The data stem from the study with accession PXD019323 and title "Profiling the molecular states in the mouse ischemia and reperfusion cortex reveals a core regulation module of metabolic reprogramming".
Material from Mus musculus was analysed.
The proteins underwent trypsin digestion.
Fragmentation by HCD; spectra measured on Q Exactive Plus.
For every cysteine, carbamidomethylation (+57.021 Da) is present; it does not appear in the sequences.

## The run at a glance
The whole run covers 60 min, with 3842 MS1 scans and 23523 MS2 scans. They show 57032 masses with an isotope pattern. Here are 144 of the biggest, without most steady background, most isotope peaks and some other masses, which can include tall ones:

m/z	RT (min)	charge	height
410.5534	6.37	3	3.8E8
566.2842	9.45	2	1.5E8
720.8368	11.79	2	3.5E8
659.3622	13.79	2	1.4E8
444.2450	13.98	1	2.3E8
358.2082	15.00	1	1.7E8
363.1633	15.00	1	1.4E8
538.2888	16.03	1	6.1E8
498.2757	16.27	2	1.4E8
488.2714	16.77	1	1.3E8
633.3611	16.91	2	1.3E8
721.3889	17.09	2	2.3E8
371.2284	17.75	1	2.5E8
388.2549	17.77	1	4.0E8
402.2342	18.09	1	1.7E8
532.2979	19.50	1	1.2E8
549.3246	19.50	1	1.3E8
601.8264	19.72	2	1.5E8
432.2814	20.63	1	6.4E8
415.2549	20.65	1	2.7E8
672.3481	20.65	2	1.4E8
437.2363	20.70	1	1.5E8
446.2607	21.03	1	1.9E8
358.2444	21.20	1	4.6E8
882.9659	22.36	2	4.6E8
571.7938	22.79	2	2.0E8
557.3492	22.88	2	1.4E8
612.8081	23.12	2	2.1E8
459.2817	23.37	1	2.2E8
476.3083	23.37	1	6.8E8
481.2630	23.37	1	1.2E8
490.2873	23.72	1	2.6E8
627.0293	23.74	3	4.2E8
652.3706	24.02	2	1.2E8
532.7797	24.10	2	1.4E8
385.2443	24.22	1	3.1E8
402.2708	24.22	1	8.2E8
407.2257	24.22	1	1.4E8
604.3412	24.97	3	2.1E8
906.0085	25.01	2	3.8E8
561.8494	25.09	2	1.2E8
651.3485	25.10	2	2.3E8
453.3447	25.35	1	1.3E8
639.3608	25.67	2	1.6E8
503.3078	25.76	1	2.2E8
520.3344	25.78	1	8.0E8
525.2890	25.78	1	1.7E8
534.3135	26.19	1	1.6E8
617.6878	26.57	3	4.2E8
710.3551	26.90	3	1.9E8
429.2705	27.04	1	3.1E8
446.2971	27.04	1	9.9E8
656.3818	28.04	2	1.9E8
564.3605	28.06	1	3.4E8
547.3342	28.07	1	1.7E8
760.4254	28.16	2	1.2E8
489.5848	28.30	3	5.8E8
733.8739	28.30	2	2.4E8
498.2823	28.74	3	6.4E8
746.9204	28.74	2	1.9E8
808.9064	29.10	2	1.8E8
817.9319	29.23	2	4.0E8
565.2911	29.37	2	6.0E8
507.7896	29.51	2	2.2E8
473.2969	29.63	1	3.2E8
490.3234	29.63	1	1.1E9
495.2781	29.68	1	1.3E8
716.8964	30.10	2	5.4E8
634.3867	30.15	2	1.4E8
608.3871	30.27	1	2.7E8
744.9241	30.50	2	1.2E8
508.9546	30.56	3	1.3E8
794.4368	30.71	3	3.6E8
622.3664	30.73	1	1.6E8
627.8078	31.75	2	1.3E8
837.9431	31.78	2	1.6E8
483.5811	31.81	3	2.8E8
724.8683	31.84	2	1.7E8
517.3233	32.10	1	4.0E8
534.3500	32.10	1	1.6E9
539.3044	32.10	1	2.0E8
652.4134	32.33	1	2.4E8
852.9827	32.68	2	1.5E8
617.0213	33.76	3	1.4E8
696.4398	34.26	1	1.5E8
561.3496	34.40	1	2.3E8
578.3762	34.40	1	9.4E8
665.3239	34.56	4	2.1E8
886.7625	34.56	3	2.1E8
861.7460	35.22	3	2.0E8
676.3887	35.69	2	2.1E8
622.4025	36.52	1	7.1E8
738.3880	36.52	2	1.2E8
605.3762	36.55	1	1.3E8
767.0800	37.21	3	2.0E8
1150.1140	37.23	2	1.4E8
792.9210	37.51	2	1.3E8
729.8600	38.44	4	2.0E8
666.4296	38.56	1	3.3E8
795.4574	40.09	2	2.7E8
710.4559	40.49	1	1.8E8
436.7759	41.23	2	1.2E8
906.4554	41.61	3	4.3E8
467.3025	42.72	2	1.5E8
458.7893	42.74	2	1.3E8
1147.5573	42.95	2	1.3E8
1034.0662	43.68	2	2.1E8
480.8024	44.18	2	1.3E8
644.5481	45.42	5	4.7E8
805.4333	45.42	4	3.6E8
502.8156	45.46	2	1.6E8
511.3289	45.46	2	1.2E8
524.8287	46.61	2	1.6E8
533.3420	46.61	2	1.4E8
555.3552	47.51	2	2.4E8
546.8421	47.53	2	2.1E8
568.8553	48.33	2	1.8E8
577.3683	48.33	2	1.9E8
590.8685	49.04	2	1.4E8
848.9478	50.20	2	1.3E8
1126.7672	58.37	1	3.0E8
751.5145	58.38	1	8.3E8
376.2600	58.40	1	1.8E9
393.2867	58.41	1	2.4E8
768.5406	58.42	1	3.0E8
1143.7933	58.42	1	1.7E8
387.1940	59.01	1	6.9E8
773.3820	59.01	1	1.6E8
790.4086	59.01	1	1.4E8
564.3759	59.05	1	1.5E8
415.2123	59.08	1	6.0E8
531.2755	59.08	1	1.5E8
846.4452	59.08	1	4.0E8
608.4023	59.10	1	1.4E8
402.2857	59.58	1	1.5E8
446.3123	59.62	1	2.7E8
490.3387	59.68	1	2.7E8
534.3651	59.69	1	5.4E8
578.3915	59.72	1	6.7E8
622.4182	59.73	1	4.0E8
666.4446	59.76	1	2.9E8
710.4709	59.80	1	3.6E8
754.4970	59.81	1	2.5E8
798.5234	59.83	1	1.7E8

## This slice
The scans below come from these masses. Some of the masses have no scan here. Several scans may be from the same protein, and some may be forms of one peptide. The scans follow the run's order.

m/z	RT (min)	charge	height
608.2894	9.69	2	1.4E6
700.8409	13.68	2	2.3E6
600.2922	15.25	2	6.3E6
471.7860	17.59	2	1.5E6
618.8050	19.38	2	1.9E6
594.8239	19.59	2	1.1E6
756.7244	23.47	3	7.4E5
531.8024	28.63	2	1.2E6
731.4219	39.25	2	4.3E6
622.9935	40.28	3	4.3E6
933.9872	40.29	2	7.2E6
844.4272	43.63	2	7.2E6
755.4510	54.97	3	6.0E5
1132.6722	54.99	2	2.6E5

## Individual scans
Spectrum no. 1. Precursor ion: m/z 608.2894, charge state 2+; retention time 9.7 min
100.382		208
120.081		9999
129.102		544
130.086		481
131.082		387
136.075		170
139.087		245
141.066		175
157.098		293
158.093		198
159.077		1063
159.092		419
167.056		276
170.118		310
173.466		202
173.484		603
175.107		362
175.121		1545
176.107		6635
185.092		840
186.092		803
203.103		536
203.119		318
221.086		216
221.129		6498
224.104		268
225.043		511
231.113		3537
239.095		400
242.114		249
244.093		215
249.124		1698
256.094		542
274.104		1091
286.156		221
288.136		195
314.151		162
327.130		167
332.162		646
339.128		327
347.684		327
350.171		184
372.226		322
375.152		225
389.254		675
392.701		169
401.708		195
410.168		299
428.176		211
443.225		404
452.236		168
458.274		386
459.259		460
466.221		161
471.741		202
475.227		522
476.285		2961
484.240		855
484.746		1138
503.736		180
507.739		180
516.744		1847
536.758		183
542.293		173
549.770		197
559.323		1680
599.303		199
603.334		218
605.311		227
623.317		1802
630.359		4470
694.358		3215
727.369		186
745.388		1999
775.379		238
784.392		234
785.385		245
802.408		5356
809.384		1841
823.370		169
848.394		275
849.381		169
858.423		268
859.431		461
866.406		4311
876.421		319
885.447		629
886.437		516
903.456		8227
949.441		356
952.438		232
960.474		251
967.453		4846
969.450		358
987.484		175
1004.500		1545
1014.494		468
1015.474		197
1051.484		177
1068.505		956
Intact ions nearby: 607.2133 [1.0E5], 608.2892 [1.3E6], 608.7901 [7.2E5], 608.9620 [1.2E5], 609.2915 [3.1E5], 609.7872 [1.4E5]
Top candidate: FTTGDAM(+15.99)SK(+86.04)R
Confidence: 90%
Assigned peaks: y1 = 175.121 | y2 = 389.254 | y3 = 476.285 | y4 = 623.317 | y5 = 694.358 | y5 2+ = 347.684 | y6 = 809.384 | y7 = 866.406 | y8 = 967.453 | y9 = 1068.505 | b2 = 249.124 | b3 = 350.171 | y1-NH3 = 158.093 | y2-NH3 = 372.226 | y3-H2O = 458.274 | y3-NH3 = 459.259 | y4-CH4SO = 559.323 | y4-H2O = 605.311 | y5-CH4SO = 630.359 | y6-CH4SO = 745.388 | y7-CH4SO = 802.408 | y7-H2O = 848.394 | y7-NH3 = 849.381 | y8-CH4SO = 903.456 | y8-H2O = 949.441 | y8-H2O 2+ = 475.227 | y9-CH4SO = 1004.500 | y9-NH3 = 1051.484 | b2-H2O = 231.113 | b3-H2O = 332.162 | a2 = 221.129 | int(TG-CO) = 131.082 | int(TG-H2O) = 141.066 | int(TG) = 159.077 | int(TT-CO) = 175.107 | int(TT-H2O) = 185.092 | int(TT) = 203.103 | int(GDA) = 244.093 | int(TGD-H2O) = 256.094 | int(TGD) = 274.104 | int(TTGD) = 375.152 | immonium F = 120.081

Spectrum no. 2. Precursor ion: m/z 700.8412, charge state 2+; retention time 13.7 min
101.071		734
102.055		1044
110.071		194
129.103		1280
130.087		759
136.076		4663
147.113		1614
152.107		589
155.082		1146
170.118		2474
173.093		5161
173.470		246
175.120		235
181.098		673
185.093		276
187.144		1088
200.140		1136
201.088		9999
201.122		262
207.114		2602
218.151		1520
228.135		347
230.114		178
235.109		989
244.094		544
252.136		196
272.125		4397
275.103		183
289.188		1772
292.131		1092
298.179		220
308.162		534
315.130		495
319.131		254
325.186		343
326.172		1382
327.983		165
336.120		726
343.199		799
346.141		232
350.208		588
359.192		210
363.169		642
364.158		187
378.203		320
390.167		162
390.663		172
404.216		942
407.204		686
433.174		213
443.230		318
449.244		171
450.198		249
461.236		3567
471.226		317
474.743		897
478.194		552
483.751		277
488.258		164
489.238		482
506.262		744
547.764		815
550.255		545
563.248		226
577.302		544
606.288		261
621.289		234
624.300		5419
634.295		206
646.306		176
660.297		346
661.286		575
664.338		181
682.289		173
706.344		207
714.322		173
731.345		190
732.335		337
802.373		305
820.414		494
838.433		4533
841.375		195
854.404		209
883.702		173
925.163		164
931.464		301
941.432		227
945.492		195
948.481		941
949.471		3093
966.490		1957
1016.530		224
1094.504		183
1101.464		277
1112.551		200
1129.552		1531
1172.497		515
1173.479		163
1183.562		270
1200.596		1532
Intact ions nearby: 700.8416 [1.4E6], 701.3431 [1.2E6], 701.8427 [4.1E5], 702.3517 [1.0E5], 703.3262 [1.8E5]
Top candidate: AEAYQK(+86.04)YGDAAK
Confidence: 90%
Assigned peaks: y1 = 147.113 | y2 = 218.151 | y3 = 289.188 | y4 = 404.216 | y5 = 461.236 | y6 = 624.300 | y7 = 838.433 | y8 = 966.490 | y8 2+ = 483.751 | y9 = 1129.552 | y10 = 1200.596 | b2 = 201.088 | b3 = 272.125 | b5 = 563.248 | y1-H2O = 129.103 | y1-NH3 = 130.087 | y2-H2O = 200.140 | y2-NH3 = 201.122 | y5-H2O = 443.230 | y6-H2O = 606.288 | y8-H2O = 948.481 | y8-NH3 = 949.471 | y8-H2O 2+ = 474.743 | y10-NH3 = 1183.562 | a2 = 173.093 | int(AY-CO) = 207.114 | int(AY) = 235.109 | int(GDA) = 244.094 | int(YQ) = 292.131 | int(GDAA) = 315.130 | int(YGD) = 336.120 | int(QK(+86.04)) = 343.199 | int(K(+86.04)Y-CO) = 350.208 | int(AYQ) = 363.169 | int(K(+86.04)Y) = 378.203 | int(YQK(+86.04)) = 506.262 | int(K(+86.04)YGD) = 550.255 | int(AYQK(+86.04)) = 577.302 | immonium Q = 101.071 | immonium E = 102.055 | immonium Y = 136.076

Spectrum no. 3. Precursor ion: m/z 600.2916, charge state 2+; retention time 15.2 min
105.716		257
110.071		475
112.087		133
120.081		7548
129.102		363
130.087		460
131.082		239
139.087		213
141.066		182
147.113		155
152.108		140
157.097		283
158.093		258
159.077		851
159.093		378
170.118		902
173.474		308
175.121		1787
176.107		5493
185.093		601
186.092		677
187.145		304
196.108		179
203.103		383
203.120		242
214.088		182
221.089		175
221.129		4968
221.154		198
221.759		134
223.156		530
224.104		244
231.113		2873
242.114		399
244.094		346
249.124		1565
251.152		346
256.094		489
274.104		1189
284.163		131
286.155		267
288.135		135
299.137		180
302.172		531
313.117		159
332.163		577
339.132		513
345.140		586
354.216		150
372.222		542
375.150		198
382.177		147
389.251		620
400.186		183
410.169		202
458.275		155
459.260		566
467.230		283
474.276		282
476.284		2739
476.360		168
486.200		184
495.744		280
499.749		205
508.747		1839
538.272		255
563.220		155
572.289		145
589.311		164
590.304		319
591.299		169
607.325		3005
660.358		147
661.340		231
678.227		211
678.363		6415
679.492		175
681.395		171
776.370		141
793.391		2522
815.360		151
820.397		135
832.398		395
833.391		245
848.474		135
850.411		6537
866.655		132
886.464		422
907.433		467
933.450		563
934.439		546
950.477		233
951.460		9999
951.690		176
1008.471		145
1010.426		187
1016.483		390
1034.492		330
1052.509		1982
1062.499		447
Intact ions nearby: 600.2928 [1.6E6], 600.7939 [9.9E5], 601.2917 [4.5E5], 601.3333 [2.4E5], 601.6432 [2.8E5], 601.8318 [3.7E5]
Against scan 1, the neutral mass is about 16.00 Da lighter. Recurring here: that scan's b2, y1, y2 and y3. Shifted by that mass: scan 1's y4 to 607.325, y5 to 678.363, y6 to 793.391, y7 to 850.411, y8 to 951.460.
Top candidate: FTTGDAMSK(+86.04)R
Confidence: 90%
Assigned peaks: y1 = 175.121 | y2 = 389.251 | y3 = 476.284 | y4 = 607.325 | y5 = 678.363 | y6 = 793.391 | y7 = 850.411 | y8 = 951.460 | y9 = 1052.509 | b2 = 249.124 | y1-NH3 = 158.093 | y2-NH3 = 372.222 | y3-H2O = 458.275 | y3-NH3 = 459.260 | y4-H2O = 589.311 | y4-NH3 = 590.304 | y5-H2O = 660.358 | y5-NH3 = 661.340 | y6-NH3 = 776.370 | y7-H2O = 832.398 | y7-NH3 = 833.391 | y8-H2O = 933.450 | y8-NH3 = 934.439 | y8-H2O 2+ = 467.230 | y9-H2O = 1034.492 | b2-H2O = 231.113 | b3-H2O = 332.163 | a2 = 221.129 | int(TG-CO) = 131.082 | int(TG-H2O) = 141.066 | int(TG) = 159.077 | int(TT-H2O) = 185.093 | int(TT) = 203.103 | int(GDA) = 244.094 | int(TGD-H2O) = 256.094 | int(TGD) = 274.104 | int(SK(+86.04)-H2O) = 284.163 | int(SK(+86.04)) = 302.172 | int(TGDA) = 345.140 | int(TTGD) = 375.150 | immonium R-NH3 = 112.087 | immonium F = 120.081

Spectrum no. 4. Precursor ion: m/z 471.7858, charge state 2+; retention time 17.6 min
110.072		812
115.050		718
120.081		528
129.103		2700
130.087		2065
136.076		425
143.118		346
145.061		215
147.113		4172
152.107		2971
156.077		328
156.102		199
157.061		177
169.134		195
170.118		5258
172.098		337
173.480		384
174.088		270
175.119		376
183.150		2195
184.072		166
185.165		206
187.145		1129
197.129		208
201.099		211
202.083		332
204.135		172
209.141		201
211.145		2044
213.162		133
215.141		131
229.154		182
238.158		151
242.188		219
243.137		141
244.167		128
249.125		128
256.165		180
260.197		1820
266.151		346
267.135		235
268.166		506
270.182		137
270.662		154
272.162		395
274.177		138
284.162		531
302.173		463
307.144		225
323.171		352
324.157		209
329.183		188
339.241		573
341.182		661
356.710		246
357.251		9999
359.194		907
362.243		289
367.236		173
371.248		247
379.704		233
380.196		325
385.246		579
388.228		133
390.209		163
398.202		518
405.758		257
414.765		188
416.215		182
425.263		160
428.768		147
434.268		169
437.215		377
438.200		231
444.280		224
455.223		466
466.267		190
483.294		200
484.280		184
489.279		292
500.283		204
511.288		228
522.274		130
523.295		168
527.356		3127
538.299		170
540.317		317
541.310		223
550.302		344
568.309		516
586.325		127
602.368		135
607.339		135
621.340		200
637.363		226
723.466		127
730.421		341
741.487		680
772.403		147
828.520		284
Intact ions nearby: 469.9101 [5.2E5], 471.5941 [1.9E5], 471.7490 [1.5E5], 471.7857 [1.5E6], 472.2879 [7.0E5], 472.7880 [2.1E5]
Top candidate: GGSK(+86.04)GIPLK
Confidence: 90%
Assigned peaks: y1 = 147.113 | y2 = 260.197 | y3 = 357.251 | y5 = 527.356 | y6 = 741.487 | y6 2+ = 371.248 | y7 = 828.520 | y7 2+ = 414.765 | b2 = 115.050 | b3 = 202.083 | b4 = 416.215 | b6 = 586.325 | y1-H2O = 129.103 | y1-NH3 = 130.087 | y2-H2O = 242.188 | y3-H2O = 339.241 | y7-H2O 2+ = 405.758 | y8-H2O 2+ = 434.268 | b3-H2O = 184.072 | b4-H2O = 398.202 | b5-H2O = 455.223 | b6-H2O = 568.309 | a3 = 174.088 | int(GS) = 145.061 | int(IP-CO) = 183.150 | int(IP) = 211.145 | int(K(+86.04)G-CO) = 244.167 | int(GIP) = 268.166 | int(K(+86.04)G) = 272.162 | int(SK(+86.04)-CO) = 274.177 | int(SK(+86.04)-H2O) = 284.162 | int(SK(+86.04)) = 302.173 | int(GSK(+86.04)-H2O) = 341.182 | int(GSK(+86.04)) = 359.194 | int(K(+86.04)GI) = 385.246

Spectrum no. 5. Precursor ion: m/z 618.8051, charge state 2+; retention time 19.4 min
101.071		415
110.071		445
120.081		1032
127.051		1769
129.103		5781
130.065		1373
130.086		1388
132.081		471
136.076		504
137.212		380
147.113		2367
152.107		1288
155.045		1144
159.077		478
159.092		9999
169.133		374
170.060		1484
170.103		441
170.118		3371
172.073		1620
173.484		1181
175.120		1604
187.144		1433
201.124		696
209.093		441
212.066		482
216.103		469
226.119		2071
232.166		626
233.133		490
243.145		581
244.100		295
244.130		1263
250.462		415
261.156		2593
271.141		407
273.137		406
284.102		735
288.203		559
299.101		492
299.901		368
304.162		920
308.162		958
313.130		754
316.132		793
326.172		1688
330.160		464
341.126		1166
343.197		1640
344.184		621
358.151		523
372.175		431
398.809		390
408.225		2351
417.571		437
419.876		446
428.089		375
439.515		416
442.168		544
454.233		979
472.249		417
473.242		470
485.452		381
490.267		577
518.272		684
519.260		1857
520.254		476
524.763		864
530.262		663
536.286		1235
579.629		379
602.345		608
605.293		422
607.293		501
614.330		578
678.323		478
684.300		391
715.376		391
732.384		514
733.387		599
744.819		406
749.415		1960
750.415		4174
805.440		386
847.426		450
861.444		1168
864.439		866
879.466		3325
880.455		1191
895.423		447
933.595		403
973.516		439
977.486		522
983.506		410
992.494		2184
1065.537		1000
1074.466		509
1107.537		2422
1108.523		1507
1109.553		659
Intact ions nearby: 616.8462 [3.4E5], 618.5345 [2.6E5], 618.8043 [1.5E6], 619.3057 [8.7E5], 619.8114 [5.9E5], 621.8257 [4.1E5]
Top candidate: GNWEK(+86.04)QFNK
Confidence: 90%
Assigned peaks: y1 = 147.113 | y2 = 261.156 | y3 = 408.225 | y4 = 536.286 | y5 = 750.415 | y6 = 879.466 | y7 = 1065.537 | b2 = 172.073 | b3 = 358.151 | y1-H2O = 129.103 | y1-NH3 = 130.086 | y2-H2O = 243.145 | y2-NH3 = 244.130 | y4-H2O = 518.272 | y4-NH3 = 519.260 | y5-NH3 = 733.387 | y6-H2O = 861.444 | y7-NH3 2+ = 524.763 | b2-NH3 = 155.045 | b3-NH3 = 341.126 | b5-NH3 = 684.300 | a3 = 330.160 | int(K(+86.04)QF) = 490.267 | int(WEK(+86.04)) = 530.262 | immonium Q = 101.071 | immonium F = 120.081 | immonium W = 159.092

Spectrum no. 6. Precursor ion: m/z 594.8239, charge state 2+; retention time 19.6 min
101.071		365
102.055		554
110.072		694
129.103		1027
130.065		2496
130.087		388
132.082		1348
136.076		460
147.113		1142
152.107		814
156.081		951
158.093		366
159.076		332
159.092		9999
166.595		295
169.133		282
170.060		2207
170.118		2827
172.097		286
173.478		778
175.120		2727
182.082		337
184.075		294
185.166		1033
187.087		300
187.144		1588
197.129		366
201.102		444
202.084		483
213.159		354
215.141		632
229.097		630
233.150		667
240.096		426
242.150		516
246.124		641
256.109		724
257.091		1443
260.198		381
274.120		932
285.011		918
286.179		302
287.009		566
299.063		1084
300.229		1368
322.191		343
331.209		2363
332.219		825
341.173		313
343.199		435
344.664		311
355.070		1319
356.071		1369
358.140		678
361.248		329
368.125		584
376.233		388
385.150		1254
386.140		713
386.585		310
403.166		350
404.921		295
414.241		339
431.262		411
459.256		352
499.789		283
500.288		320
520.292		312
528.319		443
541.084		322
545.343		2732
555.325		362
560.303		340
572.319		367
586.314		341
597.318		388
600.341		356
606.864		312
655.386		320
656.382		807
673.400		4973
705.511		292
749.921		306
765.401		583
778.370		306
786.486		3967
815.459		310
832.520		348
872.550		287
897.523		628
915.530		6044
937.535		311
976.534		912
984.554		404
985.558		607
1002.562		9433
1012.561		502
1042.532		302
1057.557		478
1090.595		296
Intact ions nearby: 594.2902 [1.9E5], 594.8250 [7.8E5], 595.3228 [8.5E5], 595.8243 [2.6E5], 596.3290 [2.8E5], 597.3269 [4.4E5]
Top candidate: WSEIQK(+86.04)GVR
Confidence: 90%
Assigned peaks: y1 = 175.120 | y3 = 331.209 | y4 = 545.343 | y5 = 673.400 | y6 = 786.486 | y7 = 915.530 | y8 = 1002.562 | b2 = 274.120 | b3 = 403.166 | y1-NH3 = 158.093 | y4-NH3 = 528.319 | y7-H2O = 897.523 | y8-H2O = 984.554 | b2-H2O = 256.109 | b3-H2O = 385.150 | a2 = 246.124 | precursor-NH3 2+ = 586.314 | int(IQ) = 242.150 | int(QK(+86.04)) = 343.199 | immonium Q = 101.071 | immonium E = 102.055 | immonium W = 159.092

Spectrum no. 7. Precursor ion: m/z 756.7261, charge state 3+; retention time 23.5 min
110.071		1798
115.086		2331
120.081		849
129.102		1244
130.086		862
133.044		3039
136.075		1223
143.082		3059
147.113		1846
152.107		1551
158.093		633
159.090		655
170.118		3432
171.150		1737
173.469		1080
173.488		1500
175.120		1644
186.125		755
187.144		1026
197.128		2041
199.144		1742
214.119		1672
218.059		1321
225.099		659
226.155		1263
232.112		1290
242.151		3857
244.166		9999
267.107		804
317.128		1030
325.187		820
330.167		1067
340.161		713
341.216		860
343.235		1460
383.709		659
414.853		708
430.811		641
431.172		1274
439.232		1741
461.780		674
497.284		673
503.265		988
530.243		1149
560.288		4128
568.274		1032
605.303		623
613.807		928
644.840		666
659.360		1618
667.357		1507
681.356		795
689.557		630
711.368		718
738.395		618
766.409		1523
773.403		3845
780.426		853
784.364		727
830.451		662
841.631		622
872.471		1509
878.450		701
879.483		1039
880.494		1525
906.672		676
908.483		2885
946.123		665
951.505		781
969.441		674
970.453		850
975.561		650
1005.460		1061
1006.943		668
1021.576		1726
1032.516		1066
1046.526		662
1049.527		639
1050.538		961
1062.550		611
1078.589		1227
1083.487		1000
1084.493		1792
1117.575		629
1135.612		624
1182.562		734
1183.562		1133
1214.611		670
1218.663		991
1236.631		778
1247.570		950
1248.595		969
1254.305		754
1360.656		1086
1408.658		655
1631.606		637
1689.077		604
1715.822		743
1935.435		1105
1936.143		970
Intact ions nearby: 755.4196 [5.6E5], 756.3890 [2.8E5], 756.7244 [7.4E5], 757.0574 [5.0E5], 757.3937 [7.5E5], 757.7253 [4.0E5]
Top candidate: AAVVESHK(+86.04)LGGTCVNVGCVPK
Confidence: 90%
Assigned peaks: y1 = 147.113 | y2 = 244.166 | y3 = 343.235 | y4 = 503.265 | y5 = 560.288 | y6 = 659.360 | y7 = 773.403 | y8 = 872.471 | y12 = 1247.570 | y13 = 1360.656 | b2 = 143.082 | b3 = 242.151 | b4 = 341.216 | b8 = 908.483 | b9 = 1021.576 | b10 = 1078.589 | b11 = 1135.612 | y1-H2O = 129.102 | y1-NH3 = 130.086 | y2-H2O = 226.155 | b12-H2O = 1218.663 | a2 = 115.086 | a8 = 880.494 | int(VGC) = 317.128 | int(NVGC) = 431.172 | int(SHK(+86.04)) = 439.232 | int(ESHK(+86.04)) = 568.274 | immonium H = 110.071 | immonium C(cam) = 133.044

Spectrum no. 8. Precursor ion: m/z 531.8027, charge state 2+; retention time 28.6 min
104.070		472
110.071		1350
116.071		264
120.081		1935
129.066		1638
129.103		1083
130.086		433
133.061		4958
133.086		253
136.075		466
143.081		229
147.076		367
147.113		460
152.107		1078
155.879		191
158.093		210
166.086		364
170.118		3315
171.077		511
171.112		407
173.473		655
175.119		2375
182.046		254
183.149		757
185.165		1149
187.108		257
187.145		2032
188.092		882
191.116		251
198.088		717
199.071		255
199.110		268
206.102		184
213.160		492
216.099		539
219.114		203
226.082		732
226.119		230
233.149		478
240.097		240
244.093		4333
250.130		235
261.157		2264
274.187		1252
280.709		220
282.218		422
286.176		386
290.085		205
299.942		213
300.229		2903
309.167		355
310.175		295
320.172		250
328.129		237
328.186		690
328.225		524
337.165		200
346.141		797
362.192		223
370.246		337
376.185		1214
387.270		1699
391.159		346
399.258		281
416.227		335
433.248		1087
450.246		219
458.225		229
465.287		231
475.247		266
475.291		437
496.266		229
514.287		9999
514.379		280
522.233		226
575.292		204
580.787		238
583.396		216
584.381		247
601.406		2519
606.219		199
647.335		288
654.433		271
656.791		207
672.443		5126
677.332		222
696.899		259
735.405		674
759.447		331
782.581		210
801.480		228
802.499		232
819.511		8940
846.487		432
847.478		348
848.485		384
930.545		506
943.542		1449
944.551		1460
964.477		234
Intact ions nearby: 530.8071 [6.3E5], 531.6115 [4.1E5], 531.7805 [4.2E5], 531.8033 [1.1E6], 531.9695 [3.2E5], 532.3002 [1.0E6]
Top candidate: DQFAK(+86.04)LVR
Confidence: 90%
Assigned peaks: y1 = 175.119 | y2 = 274.187 | y3 = 387.270 | y4 = 601.406 | y5 = 672.443 | y6 = 819.511 | b2 = 244.093 | b3 = 391.159 | y1-NH3 = 158.093 | y3-NH3 = 370.246 | y4-H2O = 583.396 | y4-NH3 = 584.381 | y7-NH3 = 930.545 | b2-H2O = 226.082 | a2 = 216.099 | int(AK(+86.04)L) = 399.258 | int(FAK(+86.04)) = 433.248 | immonium F = 120.081

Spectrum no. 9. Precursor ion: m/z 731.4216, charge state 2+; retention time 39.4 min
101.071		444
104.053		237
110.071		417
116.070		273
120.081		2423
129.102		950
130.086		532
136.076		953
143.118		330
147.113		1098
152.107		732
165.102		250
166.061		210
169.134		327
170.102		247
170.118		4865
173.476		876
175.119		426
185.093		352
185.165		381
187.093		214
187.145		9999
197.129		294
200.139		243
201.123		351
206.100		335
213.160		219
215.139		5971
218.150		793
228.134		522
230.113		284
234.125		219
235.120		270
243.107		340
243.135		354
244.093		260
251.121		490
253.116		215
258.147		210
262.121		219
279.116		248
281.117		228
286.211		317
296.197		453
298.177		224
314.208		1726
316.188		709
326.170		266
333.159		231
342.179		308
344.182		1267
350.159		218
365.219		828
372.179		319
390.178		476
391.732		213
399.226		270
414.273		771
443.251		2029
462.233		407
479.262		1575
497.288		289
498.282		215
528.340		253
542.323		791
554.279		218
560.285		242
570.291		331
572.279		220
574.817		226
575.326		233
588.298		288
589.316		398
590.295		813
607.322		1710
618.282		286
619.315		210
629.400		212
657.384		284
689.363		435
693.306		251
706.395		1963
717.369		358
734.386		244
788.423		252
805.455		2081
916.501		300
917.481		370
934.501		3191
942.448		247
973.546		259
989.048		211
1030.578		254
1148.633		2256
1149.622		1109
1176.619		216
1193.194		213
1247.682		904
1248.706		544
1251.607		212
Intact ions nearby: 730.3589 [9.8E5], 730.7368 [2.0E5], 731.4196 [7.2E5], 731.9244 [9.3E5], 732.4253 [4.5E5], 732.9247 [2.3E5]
Top candidate: TLVK(+86.04)EVVQNFAK
Confidence: 90%
Assigned peaks: y1 = 147.113 | y2 = 218.150 | y3 = 365.219 | y4 = 479.262 | y5 = 607.322 | y6 = 706.395 | y7 = 805.455 | y8 = 934.501 | y9 = 1148.633 | y9 2+ = 574.817 | b2 = 215.139 | b3 = 314.208 | b4 = 528.340 | b5 = 657.384 | y1-H2O = 129.102 | y1-NH3 = 130.086 | y2-H2O = 200.139 | y2-NH3 = 201.123 | y4-NH3 = 462.233 | y5-NH3 = 590.295 | y6-NH3 = 689.363 | y8-NH3 = 917.481 | b2-H2O = 197.129 | b3-H2O = 296.197 | a2 = 187.145 | a3 = 286.211 | int(LV-CO) = 185.165 | int(LV) = 213.160 | int(VQ) = 228.134 | int(NF-CO) = 234.125 | int(QN) = 243.107 | int(NF) = 262.121 | int(K(+86.04)E-CO) = 316.188 | int(K(+86.04)E-H2O) = 326.170 | int(NFA) = 333.159 | int(VQN) = 342.179 | int(K(+86.04)E) = 344.182 | int(QNF) = 390.178 | int(VK(+86.04)E) = 443.251 | int(VK(+86.04)EV) = 542.323 | immonium Q = 101.071 | immonium F = 120.081

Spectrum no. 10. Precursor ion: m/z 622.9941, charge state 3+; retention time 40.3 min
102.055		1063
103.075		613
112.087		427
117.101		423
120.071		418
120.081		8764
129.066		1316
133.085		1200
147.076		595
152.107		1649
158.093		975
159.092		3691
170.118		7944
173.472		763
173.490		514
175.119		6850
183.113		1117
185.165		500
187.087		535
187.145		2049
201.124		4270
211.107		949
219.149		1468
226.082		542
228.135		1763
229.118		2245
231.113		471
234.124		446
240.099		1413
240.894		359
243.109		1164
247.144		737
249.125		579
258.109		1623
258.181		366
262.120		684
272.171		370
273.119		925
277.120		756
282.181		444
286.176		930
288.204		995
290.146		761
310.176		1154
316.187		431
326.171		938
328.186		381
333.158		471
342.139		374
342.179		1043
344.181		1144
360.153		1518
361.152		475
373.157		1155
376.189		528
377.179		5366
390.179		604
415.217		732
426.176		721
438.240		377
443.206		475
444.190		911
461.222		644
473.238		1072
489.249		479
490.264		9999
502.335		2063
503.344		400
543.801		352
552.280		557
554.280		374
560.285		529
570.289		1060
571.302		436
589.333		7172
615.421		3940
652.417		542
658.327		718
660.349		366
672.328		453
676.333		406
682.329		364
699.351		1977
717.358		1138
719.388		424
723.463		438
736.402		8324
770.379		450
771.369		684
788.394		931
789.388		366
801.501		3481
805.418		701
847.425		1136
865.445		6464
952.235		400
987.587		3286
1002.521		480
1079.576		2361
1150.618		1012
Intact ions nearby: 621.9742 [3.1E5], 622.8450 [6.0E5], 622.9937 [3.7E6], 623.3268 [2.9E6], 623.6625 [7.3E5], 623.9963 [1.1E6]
Top candidate: EVVQNFAK(+86.04)EFVISDR
Confidence: 90%
Assigned peaks: y1 = 175.119 | y2 = 290.146 | y3 = 377.179 | y4 = 490.264 | y5 = 589.333 | y6 = 736.402 | y7 = 865.445 | y8 = 1079.576 | y9 = 1150.618 | b2 = 229.118 | b3 = 328.186 | b5 = 570.289 | b6 = 717.358 | b7 = 788.394 | b8 = 1002.521 | y1-NH3 = 158.093 | y2-NH3 = 273.119 | y3-NH3 = 360.153 | y4-NH3 = 473.238 | y7-H2O = 847.425 | b2-H2O = 211.107 | b3-H2O = 310.176 | b4-H2O = 438.240 | b5-H2O = 552.280 | b6-H2O = 699.351 | b7-NH3 = 771.369 | a1 = 102.055 | a2 = 201.124 | int(FV-CO) = 219.149 | int(VQ) = 228.135 | int(NF-CO) = 234.124 | int(QN) = 243.109 | int(FV) = 247.144 | int(EF-CO) = 249.125 | int(AK(+86.04)-CO) = 258.181 | int(NF) = 262.120 | int(EF) = 277.120 | int(AK(+86.04)) = 286.176 | int(K(+86.04)E-CO) = 316.187 | int(K(+86.04)E-H2O) = 326.171 | int(NFA) = 333.158 | int(VQN) = 342.179 | int(K(+86.04)E) = 344.181 | int(EFV) = 376.189 | int(QNF) = 390.179 | int(AK(+86.04)E) = 415.217 | int(VQNF) = 489.249 | immonium R-NH3 = 112.087 | immonium F = 120.081

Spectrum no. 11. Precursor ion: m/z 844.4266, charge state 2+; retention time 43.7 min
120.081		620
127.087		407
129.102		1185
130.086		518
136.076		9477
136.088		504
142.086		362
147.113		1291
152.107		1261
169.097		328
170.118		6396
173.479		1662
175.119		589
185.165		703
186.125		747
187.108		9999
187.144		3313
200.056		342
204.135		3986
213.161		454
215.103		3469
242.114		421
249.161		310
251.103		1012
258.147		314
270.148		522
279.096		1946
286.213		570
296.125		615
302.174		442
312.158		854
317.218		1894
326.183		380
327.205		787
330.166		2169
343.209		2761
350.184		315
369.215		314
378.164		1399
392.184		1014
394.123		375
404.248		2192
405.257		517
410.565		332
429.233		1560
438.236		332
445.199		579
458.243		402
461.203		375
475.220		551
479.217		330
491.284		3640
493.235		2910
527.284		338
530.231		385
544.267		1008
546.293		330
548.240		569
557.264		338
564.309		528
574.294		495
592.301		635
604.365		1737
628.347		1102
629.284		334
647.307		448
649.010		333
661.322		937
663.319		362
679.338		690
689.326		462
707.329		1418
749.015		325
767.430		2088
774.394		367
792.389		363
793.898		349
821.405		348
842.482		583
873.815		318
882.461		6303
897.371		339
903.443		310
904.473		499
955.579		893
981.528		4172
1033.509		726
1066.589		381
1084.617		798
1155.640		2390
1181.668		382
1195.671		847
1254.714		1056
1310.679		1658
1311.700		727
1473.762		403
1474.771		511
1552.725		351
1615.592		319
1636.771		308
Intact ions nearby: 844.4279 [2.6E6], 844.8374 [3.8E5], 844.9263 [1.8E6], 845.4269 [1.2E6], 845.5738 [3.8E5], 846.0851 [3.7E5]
Top candidate: DVYDK(+86.04)VDYLSSLGK
Confidence: 90%
Assigned peaks: y1 = 147.113 | y2 = 204.135 | y3 = 317.218 | y4 = 404.248 | y5 = 491.284 | y6 = 604.365 | y7 = 767.430 | y8 = 882.461 | y9 = 981.528 | y10 = 1195.671 | y11 = 1310.679 | y12 = 1473.762 | b2 = 215.103 | b3 = 378.164 | b5 = 707.329 | y1-H2O = 129.102 | y1-NH3 = 130.086 | y2-H2O = 186.125 | b5-H2O = 689.326 | a2 = 187.108 | int(YD-CO) = 251.103 | int(SLG) = 258.147 | int(YD) = 279.096 | int(DK(+86.04)-CO) = 302.174 | int(DK(+86.04)) = 330.166 | int(DYL) = 392.184 | int(DK(+86.04)V) = 429.233 | int(DYLS) = 479.217 | int(DK(+86.04)VD) = 544.267 | int(VYDK(+86.04)) = 592.301 | immonium Y = 136.076 | y12 M+1 = 1474.771

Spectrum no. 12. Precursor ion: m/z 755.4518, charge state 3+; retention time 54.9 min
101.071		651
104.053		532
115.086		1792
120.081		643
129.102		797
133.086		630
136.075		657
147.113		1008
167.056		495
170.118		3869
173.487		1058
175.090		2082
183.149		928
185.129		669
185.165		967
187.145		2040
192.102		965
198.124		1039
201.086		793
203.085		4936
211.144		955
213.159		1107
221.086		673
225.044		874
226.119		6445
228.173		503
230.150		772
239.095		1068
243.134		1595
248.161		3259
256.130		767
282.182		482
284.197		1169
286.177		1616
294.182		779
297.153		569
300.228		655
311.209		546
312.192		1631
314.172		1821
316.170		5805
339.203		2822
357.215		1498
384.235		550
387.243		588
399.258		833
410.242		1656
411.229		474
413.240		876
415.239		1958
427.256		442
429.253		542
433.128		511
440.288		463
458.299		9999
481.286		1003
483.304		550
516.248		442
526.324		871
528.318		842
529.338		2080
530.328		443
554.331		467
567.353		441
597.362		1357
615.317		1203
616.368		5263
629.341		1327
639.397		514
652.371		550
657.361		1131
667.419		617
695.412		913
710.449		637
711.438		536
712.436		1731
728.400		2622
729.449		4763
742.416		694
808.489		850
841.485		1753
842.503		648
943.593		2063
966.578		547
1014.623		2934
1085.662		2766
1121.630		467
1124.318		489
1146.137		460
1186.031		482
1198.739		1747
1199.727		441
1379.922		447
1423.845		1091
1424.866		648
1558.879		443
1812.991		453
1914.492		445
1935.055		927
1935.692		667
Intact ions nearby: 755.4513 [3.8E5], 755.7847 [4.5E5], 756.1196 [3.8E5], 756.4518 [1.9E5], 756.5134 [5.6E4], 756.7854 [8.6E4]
Top candidate: MALVLEALPQIAAK(+86.04)ISAPLTK
Confidence: 90%
Assigned peaks: y1 = 147.113 | y2 = 248.161 | y4 = 458.299 | y5 = 529.338 | y6 = 616.368 | y7 = 729.449 | y8 = 943.593 | y9 = 1014.623 | y10 = 1085.662 | y11 = 1198.739 | y13 = 1423.845 | y13 2+ = 712.436 | b2 = 203.085 | b3 = 316.170 | b4 = 415.239 | b5 = 528.318 | b6 = 657.361 | b7 = 728.400 | b8 = 841.485 | y1-H2O = 129.102 | y2-H2O = 230.150 | y4-H2O = 440.288 | y7-H2O = 711.438 | y18-NH3 2+ = 966.578 | a2 = 175.090 | a4 = 387.243 | int(LP-CO) = 183.149 | int(AL) = 185.129 | int(LV-CO) = 185.165 | int(PQ-CO) = 198.124 | int(EA) = 201.086 | int(LP) = 211.144 | int(LV) = 213.159 | int(PQ) = 226.119 | int(LE) = 243.134 | int(SAP) = 256.130 | int(ALP) = 282.182 | int(ALV) = 284.197 | int(AK(+86.04)) = 286.177 | int(PLT-H2O) = 294.182 | int(PLT) = 312.192 | int(LEA) = 314.172 | int(LPQ) = 339.203 | int(AAK(+86.04)) = 357.215 | int(AK(+86.04)I) = 399.258 | int(ALPQ) = 410.242 | int(VLEA) = 413.240 | int(LEAL) = 427.256 | int(PQIAAK(+86.04)) = 695.412 | immonium Q = 101.071 | immonium M = 104.053

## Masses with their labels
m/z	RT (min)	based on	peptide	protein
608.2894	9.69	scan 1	FTTGDAM(+15.99)SK(+86.04)R	Cotl1
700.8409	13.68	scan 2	AEAYQK(+86.04)YGDAAK	Flot2
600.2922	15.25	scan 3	FTTGDAMSK(+86.04)R	Cotl1
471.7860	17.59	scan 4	GGSK(+86.04)GIPLK	Cmas
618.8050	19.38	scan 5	GNWEK(+86.04)QFNK	Serpinb6
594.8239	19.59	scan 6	WSEIQK(+86.04)GVR	Cmas
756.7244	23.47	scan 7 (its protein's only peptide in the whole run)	AAVVESHK(+86.04)LGGTCVNVGCVPK	Gsr (rests on one peptide)
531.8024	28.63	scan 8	DQFAK(+86.04)LVR	Flot2
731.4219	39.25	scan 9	TLVK(+86.04)EVVQNFAK	Cotl1
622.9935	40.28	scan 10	EVVQNFAK(+86.04)EFVISDR	Cotl1
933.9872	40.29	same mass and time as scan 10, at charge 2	EVVQNFAK(+86.04)EFVISDR	Cotl1
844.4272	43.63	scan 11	DVYDK(+86.04)VDYLSSLGK	Flot2
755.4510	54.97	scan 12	MALVLEALPQIAAK(+86.04)ISAPLTK	Flot2
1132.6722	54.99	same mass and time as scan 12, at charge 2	MALVLEALPQIAAK(+86.04)ISAPLTK	Flot2

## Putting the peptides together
- Scans 1, 3, 9 and 10: 3 peptides of Coactosin-like protein (Cotl1, Q9CQI6). These scans cover residues 64-73 and 99-117 of its 142 residues.
- Scans 2, 8, 11 and 12: 4 peptides of Flotillin-2 (Flot2, Q60634). These scans cover residues 128-135, 156-169 and 345-377 of its 428 residues.
- Scans 4 and 6: 2 peptides of N-acylneuraminate cytidylyltransferase (Cmas, Q99KK2). These scans cover residues 51-59 and 178-186 of its 432 residues.